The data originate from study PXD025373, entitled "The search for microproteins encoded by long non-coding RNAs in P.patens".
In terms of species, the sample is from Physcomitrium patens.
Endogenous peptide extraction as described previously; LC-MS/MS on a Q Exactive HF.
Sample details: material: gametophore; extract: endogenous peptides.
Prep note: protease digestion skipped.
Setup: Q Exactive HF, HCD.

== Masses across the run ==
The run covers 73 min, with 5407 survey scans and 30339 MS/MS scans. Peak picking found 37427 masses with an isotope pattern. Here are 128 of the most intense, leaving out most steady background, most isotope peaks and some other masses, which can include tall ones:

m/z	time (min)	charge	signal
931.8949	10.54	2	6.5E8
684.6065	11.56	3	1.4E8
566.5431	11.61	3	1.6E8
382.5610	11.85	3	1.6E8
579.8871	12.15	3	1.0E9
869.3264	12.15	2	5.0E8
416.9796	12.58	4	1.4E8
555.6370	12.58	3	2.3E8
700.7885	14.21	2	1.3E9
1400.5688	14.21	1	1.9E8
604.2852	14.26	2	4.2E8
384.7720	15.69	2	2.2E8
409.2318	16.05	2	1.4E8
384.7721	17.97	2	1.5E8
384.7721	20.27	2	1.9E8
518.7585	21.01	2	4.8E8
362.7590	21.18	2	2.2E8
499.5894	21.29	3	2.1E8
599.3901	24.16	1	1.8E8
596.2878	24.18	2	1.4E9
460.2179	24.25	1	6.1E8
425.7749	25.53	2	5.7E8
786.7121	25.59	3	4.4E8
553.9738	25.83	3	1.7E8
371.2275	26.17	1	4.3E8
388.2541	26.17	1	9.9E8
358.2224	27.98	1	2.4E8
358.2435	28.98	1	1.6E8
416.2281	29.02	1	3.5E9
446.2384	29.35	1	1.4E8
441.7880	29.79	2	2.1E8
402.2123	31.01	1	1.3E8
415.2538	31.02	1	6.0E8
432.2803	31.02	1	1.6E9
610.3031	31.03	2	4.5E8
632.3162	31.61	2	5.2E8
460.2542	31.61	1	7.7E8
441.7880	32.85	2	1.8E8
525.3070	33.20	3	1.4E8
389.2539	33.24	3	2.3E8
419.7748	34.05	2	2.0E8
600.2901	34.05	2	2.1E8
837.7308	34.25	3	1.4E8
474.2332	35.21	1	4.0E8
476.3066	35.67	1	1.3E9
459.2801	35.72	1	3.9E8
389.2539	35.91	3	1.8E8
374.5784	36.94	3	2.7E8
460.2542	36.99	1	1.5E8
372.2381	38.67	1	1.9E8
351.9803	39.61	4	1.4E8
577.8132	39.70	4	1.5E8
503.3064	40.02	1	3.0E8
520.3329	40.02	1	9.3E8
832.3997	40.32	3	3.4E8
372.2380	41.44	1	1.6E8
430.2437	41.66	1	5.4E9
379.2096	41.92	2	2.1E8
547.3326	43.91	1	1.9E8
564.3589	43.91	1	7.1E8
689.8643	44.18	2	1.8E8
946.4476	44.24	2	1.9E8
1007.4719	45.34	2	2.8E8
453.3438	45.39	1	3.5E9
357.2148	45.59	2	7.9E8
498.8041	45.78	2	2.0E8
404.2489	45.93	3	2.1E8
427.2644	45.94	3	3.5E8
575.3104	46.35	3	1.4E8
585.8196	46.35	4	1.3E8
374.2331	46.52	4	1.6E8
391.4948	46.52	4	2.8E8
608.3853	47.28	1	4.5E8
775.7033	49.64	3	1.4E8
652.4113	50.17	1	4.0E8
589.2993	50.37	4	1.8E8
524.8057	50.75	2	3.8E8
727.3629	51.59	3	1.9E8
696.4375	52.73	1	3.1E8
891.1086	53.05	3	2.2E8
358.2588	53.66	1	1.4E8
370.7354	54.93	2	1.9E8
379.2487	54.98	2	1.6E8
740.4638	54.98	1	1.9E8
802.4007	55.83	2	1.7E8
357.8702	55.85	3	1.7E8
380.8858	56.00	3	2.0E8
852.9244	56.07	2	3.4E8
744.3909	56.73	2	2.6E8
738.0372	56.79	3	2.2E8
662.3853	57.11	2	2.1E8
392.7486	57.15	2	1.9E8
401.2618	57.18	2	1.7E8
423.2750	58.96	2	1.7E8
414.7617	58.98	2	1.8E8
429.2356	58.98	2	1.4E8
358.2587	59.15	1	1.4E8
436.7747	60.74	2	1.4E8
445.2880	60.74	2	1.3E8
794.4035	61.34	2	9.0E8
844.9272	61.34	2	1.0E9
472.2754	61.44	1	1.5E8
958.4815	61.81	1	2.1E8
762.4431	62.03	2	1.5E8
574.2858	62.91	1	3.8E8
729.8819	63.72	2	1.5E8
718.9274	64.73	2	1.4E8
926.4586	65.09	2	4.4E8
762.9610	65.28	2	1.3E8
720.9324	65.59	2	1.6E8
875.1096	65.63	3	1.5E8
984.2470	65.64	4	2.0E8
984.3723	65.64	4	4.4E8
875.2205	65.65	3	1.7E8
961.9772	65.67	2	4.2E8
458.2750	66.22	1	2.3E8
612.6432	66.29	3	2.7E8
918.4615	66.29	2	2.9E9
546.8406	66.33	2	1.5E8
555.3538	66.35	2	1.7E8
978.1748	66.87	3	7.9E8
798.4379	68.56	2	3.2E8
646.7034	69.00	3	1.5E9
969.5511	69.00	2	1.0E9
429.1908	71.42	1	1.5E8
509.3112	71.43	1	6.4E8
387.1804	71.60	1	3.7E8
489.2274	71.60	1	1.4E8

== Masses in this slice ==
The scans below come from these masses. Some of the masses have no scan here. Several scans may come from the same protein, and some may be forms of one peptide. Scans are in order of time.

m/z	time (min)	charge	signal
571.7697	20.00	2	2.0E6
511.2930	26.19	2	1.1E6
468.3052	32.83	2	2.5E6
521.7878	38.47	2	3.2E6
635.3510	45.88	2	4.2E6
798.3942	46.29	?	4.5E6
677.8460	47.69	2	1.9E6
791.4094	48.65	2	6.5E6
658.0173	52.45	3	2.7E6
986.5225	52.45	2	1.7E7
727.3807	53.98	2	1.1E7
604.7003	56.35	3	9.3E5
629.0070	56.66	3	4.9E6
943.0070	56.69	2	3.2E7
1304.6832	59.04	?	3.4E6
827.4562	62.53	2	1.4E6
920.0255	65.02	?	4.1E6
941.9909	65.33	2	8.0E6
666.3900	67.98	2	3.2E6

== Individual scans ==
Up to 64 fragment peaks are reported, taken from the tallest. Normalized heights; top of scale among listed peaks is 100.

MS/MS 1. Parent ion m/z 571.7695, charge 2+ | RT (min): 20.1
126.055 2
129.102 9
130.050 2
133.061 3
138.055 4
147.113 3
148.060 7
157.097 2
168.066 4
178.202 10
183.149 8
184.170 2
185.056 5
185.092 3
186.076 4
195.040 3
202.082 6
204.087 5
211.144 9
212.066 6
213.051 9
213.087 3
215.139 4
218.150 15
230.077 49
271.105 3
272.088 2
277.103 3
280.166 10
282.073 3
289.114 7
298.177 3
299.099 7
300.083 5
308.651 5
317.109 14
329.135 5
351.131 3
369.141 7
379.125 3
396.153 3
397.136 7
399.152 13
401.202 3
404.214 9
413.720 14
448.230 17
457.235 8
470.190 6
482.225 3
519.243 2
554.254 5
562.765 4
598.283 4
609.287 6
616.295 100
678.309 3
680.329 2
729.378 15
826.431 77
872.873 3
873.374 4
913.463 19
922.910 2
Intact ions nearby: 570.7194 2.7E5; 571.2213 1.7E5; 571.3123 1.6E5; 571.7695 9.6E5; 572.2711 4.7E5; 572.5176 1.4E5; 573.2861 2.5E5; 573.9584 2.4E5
Potential peptides: {"DNSPLPDADAK": "confident"}
From: Uncharacterized protein (LOC112291799, A0A2K1JIX3)
Peaks accounted for: 616.295: y6 | 826.431: y8 | 230.077: b2 | 913.463: y9 | 448.230: y9-H2O 2+ | 729.378: y7 | 218.150: y2 | 317.109: b3 | 413.720: y8 2+ | 399.152: internal-PDAD | 280.166: internal-SPL-H2O | 213.051: b2-NH3 | 129.102: y1-H2O | 404.214: y4 | 211.144: internal-PL | 183.149: internal-PL-CO | 457.235: y9 2+ | 299.099: b3-H2O | 289.114: a3 | 397.136: b4-NH3 | 202.082: a2 | 609.287: internal-PLPDAD | 212.066: b2-H2O | 470.190: internal-PDADA | 300.083: b3-NH3 | 308.651: y6 2+ | 562.765: precursor-H2O 2+ | 598.283: y6-H2O | 185.092: internal-SP | 396.153: b4-H2O | 147.113: y1 | 298.177: internal-SPL | 213.087: internal-PD | 157.097: internal-SP-CO | 519.243: y5

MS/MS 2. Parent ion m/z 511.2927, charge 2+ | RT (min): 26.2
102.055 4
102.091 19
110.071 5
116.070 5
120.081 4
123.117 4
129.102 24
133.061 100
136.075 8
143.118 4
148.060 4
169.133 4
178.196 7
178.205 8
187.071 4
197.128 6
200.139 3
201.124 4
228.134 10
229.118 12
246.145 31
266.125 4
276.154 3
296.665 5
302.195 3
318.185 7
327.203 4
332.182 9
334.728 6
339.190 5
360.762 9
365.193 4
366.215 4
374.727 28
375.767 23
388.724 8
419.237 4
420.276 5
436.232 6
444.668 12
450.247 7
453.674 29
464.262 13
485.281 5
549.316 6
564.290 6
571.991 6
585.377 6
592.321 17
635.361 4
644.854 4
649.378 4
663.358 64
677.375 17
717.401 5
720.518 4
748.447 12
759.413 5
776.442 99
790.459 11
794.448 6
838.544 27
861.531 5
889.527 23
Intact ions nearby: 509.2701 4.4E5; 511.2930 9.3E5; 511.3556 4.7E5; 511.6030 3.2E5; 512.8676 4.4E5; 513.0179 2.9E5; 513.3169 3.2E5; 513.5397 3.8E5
Potential peptides: {"VQVHQALLN": "probable"}
From: Uncharacterized protein (LOC112291799, A0A2K1JIX3)
Peaks accounted for: 133.061: y1 | 776.442: b7 | 663.358: b6 | 246.145: y2 | 889.527: b8 | 592.321: b5 | 464.262: b4 | 229.118: y2-NH3 | 748.447: a7 | 228.134: b2 | 332.182: b6 2+ | 388.724: b7 2+ | 450.247: internal-HQAL | 436.232: internal-VHQA | 794.448: y7 | 110.071: H immonium | 759.413: b7-NH3 | 861.531: a8 | 296.665: b5 2+ | 635.361: a6 | 327.203: b3 | 365.193: internal-QVH | 266.125: internal-HQ | 200.139: a2

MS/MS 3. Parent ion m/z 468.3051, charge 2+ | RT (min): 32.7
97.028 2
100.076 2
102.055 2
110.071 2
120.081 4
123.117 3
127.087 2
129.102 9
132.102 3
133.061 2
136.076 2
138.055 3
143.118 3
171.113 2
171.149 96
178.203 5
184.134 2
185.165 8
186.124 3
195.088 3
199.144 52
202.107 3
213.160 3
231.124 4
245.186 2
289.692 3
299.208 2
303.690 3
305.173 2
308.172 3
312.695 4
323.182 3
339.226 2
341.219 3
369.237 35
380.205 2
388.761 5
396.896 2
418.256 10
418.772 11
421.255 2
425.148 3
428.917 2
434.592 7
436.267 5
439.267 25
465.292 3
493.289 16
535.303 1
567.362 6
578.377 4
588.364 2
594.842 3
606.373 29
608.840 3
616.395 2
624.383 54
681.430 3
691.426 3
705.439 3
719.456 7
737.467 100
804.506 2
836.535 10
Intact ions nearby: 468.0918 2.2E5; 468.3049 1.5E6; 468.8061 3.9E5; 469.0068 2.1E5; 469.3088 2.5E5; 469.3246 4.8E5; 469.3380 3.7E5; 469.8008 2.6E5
Potential peptides: {"VVIGKHGLL": "confident"}
From: Uncharacterized protein (LOC112291799, A0A2K1JIX3)
Peaks accounted for: 737.467: y7 | 171.149: a2 | 624.383: y6 | 199.144: b2 | 369.237: y7 2+ | 439.267: y4 | 418.772: y8 2+ | 836.535: y8 | 185.165: internal-VI-CO | 567.362: y5 | 436.267: internal-IGKH | 312.695: y6 2+ | 213.160: internal-VI | 195.088: internal-HG | 132.102: y1 | 691.426: b7 | 186.124: internal-GK | 308.172: internal-HGL | 143.118: internal-IG-CO | 323.182: internal-GKH | 245.186: y2 | 171.113: internal-IG | 110.071: H immonium | 380.205: internal-GKHG | 299.208: internal-IGK | 616.395: b6-H2O | 804.506: b8 | 421.255: y4-H2O

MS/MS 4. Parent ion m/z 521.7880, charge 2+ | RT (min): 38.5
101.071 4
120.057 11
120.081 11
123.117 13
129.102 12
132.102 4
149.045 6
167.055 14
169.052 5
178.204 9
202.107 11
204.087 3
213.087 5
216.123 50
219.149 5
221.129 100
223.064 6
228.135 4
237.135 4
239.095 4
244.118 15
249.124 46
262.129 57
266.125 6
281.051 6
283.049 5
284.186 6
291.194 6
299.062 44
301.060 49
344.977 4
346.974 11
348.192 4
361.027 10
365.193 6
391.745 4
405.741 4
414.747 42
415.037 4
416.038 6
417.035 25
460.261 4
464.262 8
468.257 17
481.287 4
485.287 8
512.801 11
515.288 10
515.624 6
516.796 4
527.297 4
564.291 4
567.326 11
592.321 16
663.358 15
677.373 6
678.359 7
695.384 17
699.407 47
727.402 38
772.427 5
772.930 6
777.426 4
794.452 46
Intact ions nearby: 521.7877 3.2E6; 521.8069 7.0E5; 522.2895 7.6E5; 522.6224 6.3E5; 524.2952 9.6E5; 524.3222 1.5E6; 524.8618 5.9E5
Potential peptides: {"TFVQVHQAL": "probable"}
From: Uncharacterized protein (LOC112291799, A0A2K1JIX3)
Peaks accounted for: 221.129: a2 | 249.124: b2 | 794.452: y7 | 468.257: y4 | 695.384: y6 | 120.081: F immonium | 567.326: y5 | 464.262: internal-VQVH | 678.359: y6-NH3 | 365.193: internal-QVH | 132.102: y1 | 777.426: y7-NH3 | 348.192: b3 | 101.071: Q immonium

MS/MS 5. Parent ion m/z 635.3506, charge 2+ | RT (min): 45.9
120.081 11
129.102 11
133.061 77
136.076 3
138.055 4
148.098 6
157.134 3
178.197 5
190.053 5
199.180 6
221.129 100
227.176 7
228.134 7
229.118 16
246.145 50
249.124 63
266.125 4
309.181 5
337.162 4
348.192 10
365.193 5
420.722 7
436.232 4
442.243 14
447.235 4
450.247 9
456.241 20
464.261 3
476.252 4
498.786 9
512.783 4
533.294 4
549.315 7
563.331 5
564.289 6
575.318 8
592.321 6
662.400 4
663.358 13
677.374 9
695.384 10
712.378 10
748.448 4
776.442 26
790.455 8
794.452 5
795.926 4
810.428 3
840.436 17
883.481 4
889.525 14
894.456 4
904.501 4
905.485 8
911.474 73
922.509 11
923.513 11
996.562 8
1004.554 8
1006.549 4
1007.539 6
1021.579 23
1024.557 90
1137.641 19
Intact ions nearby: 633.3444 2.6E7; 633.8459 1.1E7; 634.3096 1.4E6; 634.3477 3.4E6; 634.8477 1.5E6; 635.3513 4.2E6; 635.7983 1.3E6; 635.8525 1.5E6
Compared with scan 4, this peptide measures about 227.13 Da heavier. Shared peaks include scan 4's b2 and b3. Shifted by that mass: that scan's y4 to 695.384 (y6 here), y5 to 794.452 (y7 here), y6 to 922.509 (y8 here), y7 to 1021.579 (y9 here).
Potential peptides: {"TFVQVHQALLN": "confident"}
From: Uncharacterized protein (LOC112291799, A0A2K1JIX3)
Peaks accounted for: 221.129: a2 | 1024.557: b9 | 133.061: y1 | 911.474: b8 | 249.124: b2 | 246.145: y2 | 1021.579: y9 | 456.241: b8 2+ | 1137.641: b10 | 840.436: b7 | 229.118: y2-NH3 | 120.081: F immonium | 923.513: y8 M+1 | 922.509: y8 | 712.378: b6 | 348.192: b3 | 695.384: y6 | 450.247: internal-HQAL | 996.562: a9 | 1004.554: y9-NH3 | 575.318: b5 | 905.485: y8-NH3 | 420.722: b7 2+ | 228.134: y2-H2O | 227.176: internal-LL | 199.180: internal-LL-CO | 1007.539: b9-NH3 | 365.193: internal-QVH | 794.452: y7 | 1006.549: b9-H2O | 337.162: internal-HQA | 266.125: internal-HQ | 512.783: b9 2+ | 883.481: a8 | 447.235: b8-H2O 2+ | 476.252: b4 | 436.232: internal-VHQA | 464.261: internal-VQVH

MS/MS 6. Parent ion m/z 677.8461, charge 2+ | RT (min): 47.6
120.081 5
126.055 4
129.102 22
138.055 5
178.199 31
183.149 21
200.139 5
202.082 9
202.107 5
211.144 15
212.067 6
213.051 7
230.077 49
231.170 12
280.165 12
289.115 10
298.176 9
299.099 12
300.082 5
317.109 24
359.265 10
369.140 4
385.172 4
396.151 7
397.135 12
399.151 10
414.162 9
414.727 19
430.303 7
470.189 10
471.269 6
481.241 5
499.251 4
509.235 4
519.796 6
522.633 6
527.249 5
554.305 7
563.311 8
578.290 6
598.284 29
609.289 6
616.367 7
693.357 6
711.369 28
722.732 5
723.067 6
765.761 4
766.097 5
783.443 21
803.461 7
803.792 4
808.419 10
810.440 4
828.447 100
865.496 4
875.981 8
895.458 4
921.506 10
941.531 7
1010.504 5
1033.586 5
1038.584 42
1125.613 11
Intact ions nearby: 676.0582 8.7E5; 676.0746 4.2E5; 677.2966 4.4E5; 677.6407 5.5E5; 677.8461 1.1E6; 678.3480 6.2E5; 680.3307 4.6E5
Compared with scan 1, this peptide measures about 212.15 Da heavier. Recurring here: scan 1's b2 and b3. Shifted by that mass, divided by the ion's charge: that scan's y1 to 359.265 (y3 here), y2 to 430.303 (y4 here), y4 to 616.367 (y6 here), y6 to 828.447 (y8 here), y6 2+ to 414.727 (y8 2+ here).
Potential peptides: {"DNSPLPDADAKLV": "confident"}
From: Uncharacterized protein (LOC112291799, A0A2K1JIX3)
Peaks accounted for: 828.447: y8 | 230.077: b2 | 1038.584: y10 | 598.284: internal-PDADAK | 317.109: b3 | 183.149: internal-PL-CO | 414.727: y8 2+ | 211.144: internal-PL | 397.135: b4-NH3 | 231.170: y2 | 299.099: b3-H2O | 280.165: internal-SPL-H2O | 1125.613: y11 | 399.151: internal-PDAD | 359.265: y3 | 289.115: a3 | 470.189: internal-PDADA | 202.082: a2 | 298.176: internal-SPL | 414.162: b4 | 563.311: y11 2+ | 941.531: y9 | 616.367: y6 | 396.151: b4-H2O | 554.305: y11-H2O 2+ | 213.051: b2-NH3 | 430.303: y4 | 212.067: b2-H2O | 471.269: y9 2+ | 609.289: internal-PLPDAD | 519.796: y10 2+ | 200.139: internal-AK | 527.249: b5 | 300.082: b3-NH3 | 499.251: a5 | 810.440: y8-H2O | 509.235: b5-H2O

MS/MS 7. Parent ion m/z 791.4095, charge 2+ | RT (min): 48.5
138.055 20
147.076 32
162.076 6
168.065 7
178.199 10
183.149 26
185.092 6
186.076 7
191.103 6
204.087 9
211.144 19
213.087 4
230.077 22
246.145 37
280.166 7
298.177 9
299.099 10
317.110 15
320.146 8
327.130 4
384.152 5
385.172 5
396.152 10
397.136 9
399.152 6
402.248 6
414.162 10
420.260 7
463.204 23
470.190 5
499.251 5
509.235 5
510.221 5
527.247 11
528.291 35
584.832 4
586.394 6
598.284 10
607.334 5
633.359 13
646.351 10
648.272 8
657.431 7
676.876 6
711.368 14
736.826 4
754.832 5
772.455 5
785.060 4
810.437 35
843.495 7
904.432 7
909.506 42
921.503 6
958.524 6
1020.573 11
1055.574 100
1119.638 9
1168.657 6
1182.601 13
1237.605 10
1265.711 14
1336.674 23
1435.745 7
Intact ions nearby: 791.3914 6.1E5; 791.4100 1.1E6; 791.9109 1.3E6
Relative to scan 6, this peptide measures about 227.13 Da heavier. Recurring here: scan 6's b2, b3, b4 and b5. Moved by the same mass, divided by the ion's charge: scan 6's y3 to 586.394 (y5 here), y4 to 657.431 (y6 here), y6 to 843.495 (y8 here), y8 to 1055.574 (y10 here), y8 2+ to 528.291 (y10 2+ here).
Potential peptides: {"DNSPLPDADAKLVVQ": "confident"}
From: Uncharacterized protein (LOC112291799, A0A2K1JIX3)
Peaks accounted for: 1055.574: y10 | 246.145: y2 | 528.291: y10 2+ | 147.076: y1 | 183.149: internal-PL-CO | 1336.674: b13 | 230.077: b2 | 211.144: internal-PL | 317.110: b3 | 1265.711: y12 | 633.359: y12 2+ | 527.247: b5 | 414.162: b4 | 299.099: b3-H2O | 598.284: internal-PDADAK | 396.152: b4-H2O | 1237.605: b12 | 298.177: internal-SPL | 397.136: b4-NH3 | 1435.745: b14 | 657.431: y6 | 280.166: internal-SPL-H2O | 843.495: y8 | 676.876: y13 2+ | 185.092: internal-SP | 399.152: internal-PDAD | 586.394: y5 | 958.524: y9 | 1168.657: y11 | 470.190: internal-PDADA | 772.455: y7 | 499.251: a5 | 510.221: b5-NH3 | 509.235: b5-H2O | 584.832: y11 2+ | 213.087: internal-PD

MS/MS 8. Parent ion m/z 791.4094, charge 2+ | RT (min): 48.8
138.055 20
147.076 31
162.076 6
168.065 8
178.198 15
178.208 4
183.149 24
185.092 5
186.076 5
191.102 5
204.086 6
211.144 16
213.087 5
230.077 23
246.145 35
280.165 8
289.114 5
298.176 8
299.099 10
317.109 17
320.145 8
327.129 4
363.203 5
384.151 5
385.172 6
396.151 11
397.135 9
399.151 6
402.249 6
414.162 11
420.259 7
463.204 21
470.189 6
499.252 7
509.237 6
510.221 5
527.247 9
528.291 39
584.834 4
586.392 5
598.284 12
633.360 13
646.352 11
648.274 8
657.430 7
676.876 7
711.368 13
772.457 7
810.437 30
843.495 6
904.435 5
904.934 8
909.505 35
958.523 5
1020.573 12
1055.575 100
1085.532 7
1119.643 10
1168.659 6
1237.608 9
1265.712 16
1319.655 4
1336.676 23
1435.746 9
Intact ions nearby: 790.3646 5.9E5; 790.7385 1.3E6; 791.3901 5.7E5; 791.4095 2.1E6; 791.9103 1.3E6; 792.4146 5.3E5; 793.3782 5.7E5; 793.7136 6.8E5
Same precursor as scan 7 and at about the same time. The peaks in common include scan 7's y9, y10, y10 2+, y11, y11 2+, y12, y12 2+ and y13 2+.
Potential peptides: {"DNSPLPDADAKLVVQ": "confident"}
From: Uncharacterized protein (LOC112291799, A0A2K1JIX3)
Peaks accounted for: 1055.575: y10 | 528.291: y10 2+ | 246.145: y2 | 147.076: y1 | 183.149: internal-PL-CO | 1336.676: b13 | 230.077: b2 | 317.109: b3 | 1265.712: y12 | 211.144: internal-PL | 633.360: y12 2+ | 598.284: internal-PDADAK | 414.162: b4 | 396.151: b4-H2O | 299.099: b3-H2O | 397.135: b4-NH3 | 1237.608: b12 | 1435.746: b14 | 527.247: b5 | 280.165: internal-SPL-H2O | 298.176: internal-SPL | 499.252: a5 | 772.457: y7 | 676.876: y13 2+ | 657.430: y6 | 843.495: y8 | 1168.659: y11 | 509.237: b5-H2O | 470.189: internal-PDADA | 399.151: internal-PDAD | 586.392: y5 | 289.114: a3 | 185.092: internal-SP | 510.221: b5-NH3 | 958.523: y9 | 213.087: internal-PD | 1319.655: b13-NH3 | 584.834: y11 2+

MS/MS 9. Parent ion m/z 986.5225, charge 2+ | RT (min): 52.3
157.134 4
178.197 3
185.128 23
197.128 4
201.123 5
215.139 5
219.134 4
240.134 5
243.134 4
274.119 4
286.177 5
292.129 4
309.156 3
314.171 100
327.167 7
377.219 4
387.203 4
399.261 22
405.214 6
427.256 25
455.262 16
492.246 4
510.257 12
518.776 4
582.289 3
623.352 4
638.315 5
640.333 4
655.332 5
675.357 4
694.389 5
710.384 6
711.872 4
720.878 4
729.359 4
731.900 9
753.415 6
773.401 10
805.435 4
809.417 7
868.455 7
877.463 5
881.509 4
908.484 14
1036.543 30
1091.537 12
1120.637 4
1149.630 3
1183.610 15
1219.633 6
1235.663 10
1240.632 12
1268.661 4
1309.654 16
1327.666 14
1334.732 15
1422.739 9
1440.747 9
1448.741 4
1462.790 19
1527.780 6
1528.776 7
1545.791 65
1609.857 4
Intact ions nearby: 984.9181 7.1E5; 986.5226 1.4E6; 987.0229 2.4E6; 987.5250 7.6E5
Potential peptides: {"IAEIPTQKPAADVQFGSLS": "confident"}
From: Uncharacterized protein (LOC112291799, A0A2K1JIX3)
Peaks accounted for: 314.171: b3 | 1545.791: y15 | 427.256: b4 | 185.128: b2 | 399.261: a4 | 1462.790: b14 | 455.262: internal-PTQK | 1334.732: b13 | 510.257: y5 | 1091.537: y11 | 773.401: y15 2+ | 1235.663: b12 | 731.900: b14 2+ | 327.167: internal-PTQ | 1528.776: y15-NH3 | 868.455: b17-H2O 2+ | 1527.780: y15-H2O | 1219.633: y12 | 753.415: b7 | 405.214: internal-FGSL | 201.123: y2-H2O | 215.139: internal-EI-CO | 240.134: internal-PAA | 877.463: b17 2+ | 638.315: y6 | 286.177: a3 | 219.134: y2 | 292.129: internal-FGS | 1120.637: b11 | 805.435: b15 2+ | 1448.741: y14 | 492.246: y5-H2O | 881.509: b8 | 274.119: internal-FGS-H2O | 157.134: a2 | 1609.857: b15 | 243.134: internal-EI | 623.352: internal-PTQKPA | 582.289: internal-PAADVQ | 309.156: internal-PTQ-H2O

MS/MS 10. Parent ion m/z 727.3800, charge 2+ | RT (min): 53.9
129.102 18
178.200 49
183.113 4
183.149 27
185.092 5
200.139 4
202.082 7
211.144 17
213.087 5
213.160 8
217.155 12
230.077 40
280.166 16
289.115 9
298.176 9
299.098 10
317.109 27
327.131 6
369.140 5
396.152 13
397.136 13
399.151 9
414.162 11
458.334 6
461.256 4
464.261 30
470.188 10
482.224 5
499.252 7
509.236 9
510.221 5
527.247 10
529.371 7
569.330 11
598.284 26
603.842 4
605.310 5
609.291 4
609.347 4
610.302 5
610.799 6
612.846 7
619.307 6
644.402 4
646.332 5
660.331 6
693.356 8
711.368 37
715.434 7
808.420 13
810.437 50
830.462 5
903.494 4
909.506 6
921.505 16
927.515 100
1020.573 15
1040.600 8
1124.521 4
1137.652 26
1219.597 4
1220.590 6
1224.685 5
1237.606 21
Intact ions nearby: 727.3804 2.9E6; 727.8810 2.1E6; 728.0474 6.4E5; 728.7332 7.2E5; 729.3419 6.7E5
Compared with scan 6, this peptide measures about 99.07 Da heavier. The peaks in common include scan 6's b2, b3, b4 and b5. Moved by the same mass, divided by the ion's charge: that scan's y3 to 458.334 (y4 here), y4 to 529.371 (y5 here), y6 to 715.434 (y7 here), y8 to 927.515 (y9 here), y8 2+ to 464.261 (y9 2+ here).
Potential peptides: {"DNSPLPDADAKLVV": "confident"}
From: Uncharacterized protein (LOC112291799, A0A2K1JIX3)
Peaks accounted for: 927.515: y9 | 230.077: b2 | 464.261: y9 2+ | 183.149: internal-PL-CO | 317.109: b3 | 598.284: internal-PDADAK | 1137.652: y11 | 1237.606: b12 | 211.144: internal-PL | 280.166: internal-SPL-H2O | 397.136: b4-NH3 | 396.152: b4-H2O | 217.155: y2 | 414.162: b4 | 569.330: y11 2+ | 527.247: b5 | 470.188: internal-PDADA | 299.098: b3-H2O | 298.176: internal-SPL | 289.115: a3 | 399.151: internal-PDAD | 509.236: b5-H2O | 1040.600: y10 | 213.160: internal-LV | 612.846: y12 2+ | 715.434: y7 | 202.082: a2 | 499.252: a5 | 529.371: y5 | 458.334: y4 | 660.331: b13-NH3 2+ | 909.506: y9-H2O | 610.799: b12-NH3 2+ | 1220.590: b12-NH3 | 619.307: b12 2+ | 1224.685: y12 | 510.221: b5-NH3 | 830.462: y8 | 185.092: internal-SP | 610.302: b12-H2O 2+ | 213.087: internal-PD | 644.402: y6 | 1219.597: b12-H2O | 200.139: internal-AK | 1124.521: b11 | 609.291: internal-PLPDAD | 603.842: y12-H2O 2+

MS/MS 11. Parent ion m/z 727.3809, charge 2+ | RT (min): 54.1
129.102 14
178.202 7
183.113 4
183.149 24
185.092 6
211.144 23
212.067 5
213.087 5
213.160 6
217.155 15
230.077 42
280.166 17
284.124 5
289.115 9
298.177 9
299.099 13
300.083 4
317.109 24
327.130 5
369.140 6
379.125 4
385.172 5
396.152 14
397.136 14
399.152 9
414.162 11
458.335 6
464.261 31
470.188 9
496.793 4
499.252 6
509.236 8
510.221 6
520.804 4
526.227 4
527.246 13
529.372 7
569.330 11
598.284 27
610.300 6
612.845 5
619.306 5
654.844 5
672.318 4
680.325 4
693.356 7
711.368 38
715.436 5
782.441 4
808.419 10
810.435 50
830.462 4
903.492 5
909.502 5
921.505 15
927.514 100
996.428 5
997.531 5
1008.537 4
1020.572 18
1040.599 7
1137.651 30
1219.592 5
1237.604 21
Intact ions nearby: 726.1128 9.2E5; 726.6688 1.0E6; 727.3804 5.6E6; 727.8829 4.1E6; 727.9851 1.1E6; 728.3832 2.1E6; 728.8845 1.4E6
The same precursor as scan 10 and at about the same time. The peaks in common include scan 10's y7, y8, y9, y9 2+, y10, y11, y11 2+ and y12 2+.
Potential peptides: {"DNSPLPDADAKLVV": "confident"}
From: Uncharacterized protein (LOC112291799, A0A2K1JIX3)
Peaks accounted for: 927.514: y9 | 230.077: b2 | 464.261: y9 2+ | 1137.651: y11 | 598.284: internal-PDADAK | 183.149: internal-PL-CO | 317.109: b3 | 211.144: internal-PL | 1237.604: b12 | 280.166: internal-SPL-H2O | 217.155: y2 | 397.136: b4-NH3 | 396.152: b4-H2O | 527.246: b5 | 299.099: b3-H2O | 414.162: b4 | 569.330: y11 2+ | 399.152: internal-PDAD | 289.115: a3 | 298.177: internal-SPL | 470.188: internal-PDADA | 509.236: b5-H2O | 1040.599: y10 | 529.372: y5 | 213.160: internal-LV | 510.221: b5-NH3 | 610.300: b12-H2O 2+ | 185.092: internal-SP | 458.335: y4 | 499.252: a5 | 909.502: y9-H2O | 612.845: y12 2+ | 715.436: y7 | 212.067: b2-H2O | 996.428: b10 | 284.124: internal-PDA | 213.087: internal-PD | 619.306: b12 2+ | 1219.592: b12-H2O | 830.462: y8 | 300.083: b3-NH3 | 520.804: y10 2+

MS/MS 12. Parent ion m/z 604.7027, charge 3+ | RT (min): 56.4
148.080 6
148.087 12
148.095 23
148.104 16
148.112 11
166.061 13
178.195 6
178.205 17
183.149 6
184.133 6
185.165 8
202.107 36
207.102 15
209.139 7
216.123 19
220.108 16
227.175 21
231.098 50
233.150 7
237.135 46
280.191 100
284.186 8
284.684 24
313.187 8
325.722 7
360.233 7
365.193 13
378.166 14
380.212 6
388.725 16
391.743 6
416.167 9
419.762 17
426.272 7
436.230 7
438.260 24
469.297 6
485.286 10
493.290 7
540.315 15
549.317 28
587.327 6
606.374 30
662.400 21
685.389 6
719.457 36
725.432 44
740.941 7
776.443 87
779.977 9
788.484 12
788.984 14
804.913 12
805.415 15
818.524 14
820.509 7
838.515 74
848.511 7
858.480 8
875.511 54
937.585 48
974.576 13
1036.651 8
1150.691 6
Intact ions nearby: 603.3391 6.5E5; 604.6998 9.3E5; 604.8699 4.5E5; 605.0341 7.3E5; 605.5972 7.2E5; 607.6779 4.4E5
Potential peptides: {"VHQALLNVVIGKHGLLT": "confident"}
From: Uncharacterized protein (LOC112291799, A0A2K1JIX3)
Peaks accounted for: 776.443: b7 | 838.515: y8 | 875.511: b8 | 937.585: y9 | 237.135: b2 | 725.432: y7 | 549.317: b5 | 438.260: b8 2+ | 662.400: b6 | 227.175: internal-LL | 419.762: y8 2+ | 388.725: b7 2+ | 540.315: y5 | 788.984: y15 2+ M+1 | 974.576: b9 | 365.193: b3 | 788.484: y15 2+ | 779.977: y15-NH3 2+ | 1036.651: y10 | 313.187: internal-QAL | 858.480: b8-NH3 | 233.150: y2 | 436.230: b4 | 426.272: internal-QALL | 820.509: y8-H2O | 209.139: a2 | 1150.691: y11 | 469.297: y9 2+ | 380.212: b7-NH3 2+

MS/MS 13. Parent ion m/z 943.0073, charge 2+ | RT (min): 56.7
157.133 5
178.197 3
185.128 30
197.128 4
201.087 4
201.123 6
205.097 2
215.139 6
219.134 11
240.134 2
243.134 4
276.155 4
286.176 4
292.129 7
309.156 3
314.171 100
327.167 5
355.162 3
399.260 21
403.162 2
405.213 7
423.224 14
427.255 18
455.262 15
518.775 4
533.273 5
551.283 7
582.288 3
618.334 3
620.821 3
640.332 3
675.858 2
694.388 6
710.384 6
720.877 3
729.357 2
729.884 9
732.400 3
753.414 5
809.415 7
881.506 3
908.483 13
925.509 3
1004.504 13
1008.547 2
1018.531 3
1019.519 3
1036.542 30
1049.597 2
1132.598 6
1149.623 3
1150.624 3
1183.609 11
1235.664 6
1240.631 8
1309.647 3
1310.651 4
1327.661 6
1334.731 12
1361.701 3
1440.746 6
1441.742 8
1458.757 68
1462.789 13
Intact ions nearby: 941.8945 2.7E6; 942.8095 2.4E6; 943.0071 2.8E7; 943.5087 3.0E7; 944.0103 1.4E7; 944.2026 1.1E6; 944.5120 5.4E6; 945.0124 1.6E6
Against scan 9, the neutral mass is about 87.03 Da lighter. Shared peaks include that scan's b2, b3, b4, b7, b8, b12, b13 and b14. Moved by the same mass: scan 9's y5 to 423.224 (y4 here), y6 to 551.283 (y5 here), y11 to 1004.504 (y10 here), y12 to 1132.598 (y11 here), y14 to 1361.701 (y13 here).
Potential peptides: {"IAEIPTQKPAADVQFGSL": "confident"}
From: Uncharacterized protein (LOC112291799, A0A2K1JIX3)
Peaks accounted for: 314.171: b3 | 1458.757: y14 | 185.128: b2 | 399.260: a4 | 427.255: b4 | 455.262: internal-PTQK | 423.224: y4 | 1462.789: b14 | 1004.504: y10 | 1334.731: b13 | 219.134: y2 | 729.884: y14 2+ | 1441.742: y14-NH3 | 405.213: y4-H2O | 551.283: y5 | 292.129: internal-FGS | 1440.746: y14-H2O | 1132.598: y11 | 1235.664: b12 | 215.139: internal-EI-CO | 201.123: y2-H2O | 533.273: y5-H2O | 157.133: a2 | 753.414: b7 | 327.167: internal-PTQ | 286.176: a3 | 201.087: internal-AE | 243.134: internal-EI | 276.155: y3 | 309.156: internal-PTQ-H2O | 582.288: internal-PAADVQ | 720.877: y14-H2O 2+ | 1361.701: y13 | 355.162: internal-PAAD | 881.506: b8 | 618.334: b12 2+ | 1049.597: b10 | 205.097: internal-FG | 240.134: internal-PAA

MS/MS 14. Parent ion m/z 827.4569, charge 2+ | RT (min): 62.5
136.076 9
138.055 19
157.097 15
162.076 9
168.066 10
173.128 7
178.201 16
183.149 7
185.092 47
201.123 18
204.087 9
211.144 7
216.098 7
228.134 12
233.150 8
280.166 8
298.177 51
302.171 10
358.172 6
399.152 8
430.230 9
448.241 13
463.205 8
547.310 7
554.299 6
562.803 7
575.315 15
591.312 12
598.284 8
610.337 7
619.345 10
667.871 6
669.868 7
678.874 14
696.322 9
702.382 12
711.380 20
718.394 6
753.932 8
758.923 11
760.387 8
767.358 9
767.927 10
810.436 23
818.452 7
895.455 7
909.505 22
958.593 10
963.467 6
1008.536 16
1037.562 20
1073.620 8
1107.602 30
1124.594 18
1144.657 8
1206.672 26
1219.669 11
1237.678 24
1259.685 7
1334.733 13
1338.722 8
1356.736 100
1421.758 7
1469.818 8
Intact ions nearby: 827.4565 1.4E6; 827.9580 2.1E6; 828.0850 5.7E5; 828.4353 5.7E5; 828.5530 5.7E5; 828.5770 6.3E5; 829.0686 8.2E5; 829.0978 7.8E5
Potential peptides: {"SPLPDADAKLVVQSLT": "confident"}
From: Uncharacterized protein (LOC112291799, A0A2K1JIX3)
Peaks accounted for: 1356.736: y13 | 298.177: b3 | 185.092: b2 | 1107.602: b11 | 1206.672: b12 | 711.380: b14 2+ | 201.123: internal-SL | 1008.536: b10 | 157.097: a2 | 678.874: y13 2+ | 448.241: y4 | 1334.733: b13 | 702.382: b14-H2O 2+ | 228.134: internal-VQ | 758.923: b15-H2O 2+ | 302.171: y3-H2O | 958.593: y9 | 767.927: b15 2+ | 430.230: y4-H2O | 696.322: b7 | 767.358: b8 | 280.166: b3-H2O | 233.150: y2 | 1144.657: y11 | 598.284: internal-PDADAK | 1338.722: y13-H2O | 399.152: internal-PDAD | 1469.818: y14 | 1073.620: y10 | 1259.685: y12 | 183.149: internal-PL-CO | 216.098: internal-QS | 669.868: y13-H2O 2+ | 211.144: internal-PL | 547.310: y5 | 895.455: b9 | 173.128: internal-SL-CO | 818.452: precursor-H2O 2+ | 1421.758: b14 | 667.871: b13 2+

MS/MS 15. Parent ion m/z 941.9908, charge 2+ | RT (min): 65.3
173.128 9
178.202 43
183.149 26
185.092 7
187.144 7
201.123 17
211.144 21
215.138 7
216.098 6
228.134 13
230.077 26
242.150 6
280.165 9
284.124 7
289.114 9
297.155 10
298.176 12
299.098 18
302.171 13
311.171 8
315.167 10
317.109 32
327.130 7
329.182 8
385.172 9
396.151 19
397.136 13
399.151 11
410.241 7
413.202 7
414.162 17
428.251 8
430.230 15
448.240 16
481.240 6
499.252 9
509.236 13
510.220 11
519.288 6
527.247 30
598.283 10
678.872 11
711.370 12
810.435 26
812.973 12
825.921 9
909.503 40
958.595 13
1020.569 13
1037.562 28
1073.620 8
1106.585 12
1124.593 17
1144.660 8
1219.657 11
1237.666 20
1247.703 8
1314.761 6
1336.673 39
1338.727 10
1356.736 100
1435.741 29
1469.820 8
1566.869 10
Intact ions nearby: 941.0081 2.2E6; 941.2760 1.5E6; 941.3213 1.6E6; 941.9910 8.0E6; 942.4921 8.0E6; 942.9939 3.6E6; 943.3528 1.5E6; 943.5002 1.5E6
Compared with scan 14, the neutral mass is about 229.07 Da heavier. The peaks in common include that scan's y4, y9, y10, y11, y13, y13 2+ and y14. Shifted by that mass, divided by the ion's charge: that scan's b2 to 414.162 (b4 here), b3 to 527.247 (b5 here), b11 to 1336.673 (b13 here), b12 to 1435.741 (b14 here), b14 2+ to 825.921 (b16 2+ here).
Potential peptides: {"DNSPLPDADAKLVVQSLT": "confident"}
From: Uncharacterized protein (LOC112291799, A0A2K1JIX3)
Peaks accounted for: 1356.736: y13 | 1336.673: b13 | 317.109: b3 | 527.247: b5 | 1435.741: b14 | 183.149: internal-PL-CO | 230.077: b2 | 211.144: internal-PL | 396.151: b4-H2O | 299.098: b3-H2O | 414.162: b4 | 201.123: internal-SL | 448.240: y4 | 430.230: y4-H2O | 228.134: internal-VQ | 397.136: b4-NH3 | 958.595: y9 | 509.236: b5-H2O | 302.171: y3-H2O | 298.176: internal-SPL | 678.872: y13 2+ | 510.220: b5-NH3 | 399.151: internal-PDAD | 598.283: internal-PDADAK | 1338.727: y13-H2O | 1566.869: y15 | 315.167: internal-DAK | 280.165: internal-SPL-H2O | 499.252: a5 | 173.128: internal-SL-CO | 825.921: b16 2+ | 289.114: a3 | 1144.660: y11 | 1073.620: y10 | 329.182: internal-QSL | 428.251: internal-DAKL | 311.171: internal-QSL-H2O | 1469.820: y14 | 215.138: y2-H2O | 185.092: internal-SP | 284.124: internal-PDA | 216.098: internal-QS

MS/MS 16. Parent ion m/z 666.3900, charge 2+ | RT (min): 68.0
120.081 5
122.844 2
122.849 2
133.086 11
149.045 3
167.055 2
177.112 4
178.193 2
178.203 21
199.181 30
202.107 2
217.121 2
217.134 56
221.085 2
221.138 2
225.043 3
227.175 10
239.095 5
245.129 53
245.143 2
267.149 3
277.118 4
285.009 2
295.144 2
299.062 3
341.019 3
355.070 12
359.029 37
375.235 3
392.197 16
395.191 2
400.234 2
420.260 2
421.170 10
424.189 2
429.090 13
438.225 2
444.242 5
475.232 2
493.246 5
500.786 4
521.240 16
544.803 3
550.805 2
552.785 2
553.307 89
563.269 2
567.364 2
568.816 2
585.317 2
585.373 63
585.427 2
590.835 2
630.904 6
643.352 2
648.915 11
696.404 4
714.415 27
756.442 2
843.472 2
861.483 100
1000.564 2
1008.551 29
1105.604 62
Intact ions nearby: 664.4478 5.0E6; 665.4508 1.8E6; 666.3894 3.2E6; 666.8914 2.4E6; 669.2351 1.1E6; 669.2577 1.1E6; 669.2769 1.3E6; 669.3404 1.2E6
Potential peptides: {"LIPFFEPIRLS": "confident"}
From: Uncharacterized protein (LOC112291799, A0A2K1JIX3)
Peaks accounted for: 861.483: y7 | 553.307: y9 2+ | 585.373: y5 | 1105.604: y9 | 217.134: internal-PF-CO | 245.129: internal-PF | 199.181: a2 | 1008.551: y8 | 714.415: y6 | 392.197: internal-PFF | 521.240: internal-PFFE | 227.175: b2 | 120.081: F immonium | 277.118: internal-FE | 696.404: y6-H2O | 267.149: internal-FF-CO | 375.235: y3 | 843.472: y7-H2O | 295.144: internal-FF | 567.364: y5-H2O | 424.189: internal-FFE

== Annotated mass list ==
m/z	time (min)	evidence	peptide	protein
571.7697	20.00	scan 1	DNSPLPDADAK	Uncharacterized protein (A0A2K1JIX3)
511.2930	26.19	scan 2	VQVHQALLN	Uncharacterized protein (A0A2K1JIX3)
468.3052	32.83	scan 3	VVIGKHGLL	Uncharacterized protein (A0A2K1JIX3)
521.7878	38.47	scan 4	TFVQVHQAL	Uncharacterized protein (A0A2K1JIX3)
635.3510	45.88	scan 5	TFVQVHQALLN	Uncharacterized protein (A0A2K1JIX3)
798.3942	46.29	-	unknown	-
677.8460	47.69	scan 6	DNSPLPDADAKLV	Uncharacterized protein (A0A2K1JIX3)
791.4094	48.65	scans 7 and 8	DNSPLPDADAKLVVQ	Uncharacterized protein (A0A2K1JIX3)
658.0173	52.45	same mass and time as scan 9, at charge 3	IAEIPTQKPAADVQFGSLS	Uncharacterized protein (A0A2K1JIX3)
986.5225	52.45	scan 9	IAEIPTQKPAADVQFGSLS	Uncharacterized protein (A0A2K1JIX3)
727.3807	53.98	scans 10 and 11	DNSPLPDADAKLVV	Uncharacterized protein (A0A2K1JIX3)
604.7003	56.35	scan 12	VHQALLNVVIGKHGLLT	Uncharacterized protein (A0A2K1JIX3)
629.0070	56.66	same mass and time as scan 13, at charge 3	IAEIPTQKPAADVQFGSL	Uncharacterized protein (A0A2K1JIX3)
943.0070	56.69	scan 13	IAEIPTQKPAADVQFGSL	Uncharacterized protein (A0A2K1JIX3)
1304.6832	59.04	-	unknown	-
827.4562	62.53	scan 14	SPLPDADAKLVVQSLT	Uncharacterized protein (A0A2K1JIX3)
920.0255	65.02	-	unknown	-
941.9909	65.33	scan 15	DNSPLPDADAKLVVQSLT	Uncharacterized protein (A0A2K1JIX3)
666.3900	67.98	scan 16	LIPFFEPIRLS	Uncharacterized protein (A0A2K1JIX3)

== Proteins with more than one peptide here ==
- Scans 1, 2, 3, 4, 5, 6, 7, 8, 9, 10, 11, 12, 13, 14, 15 and 16: 14 peptides of Uncharacterized protein (LOC112291799, A0A2K1JIX3). These scans cover residues 90-139 and 155-173 of its 543 residues.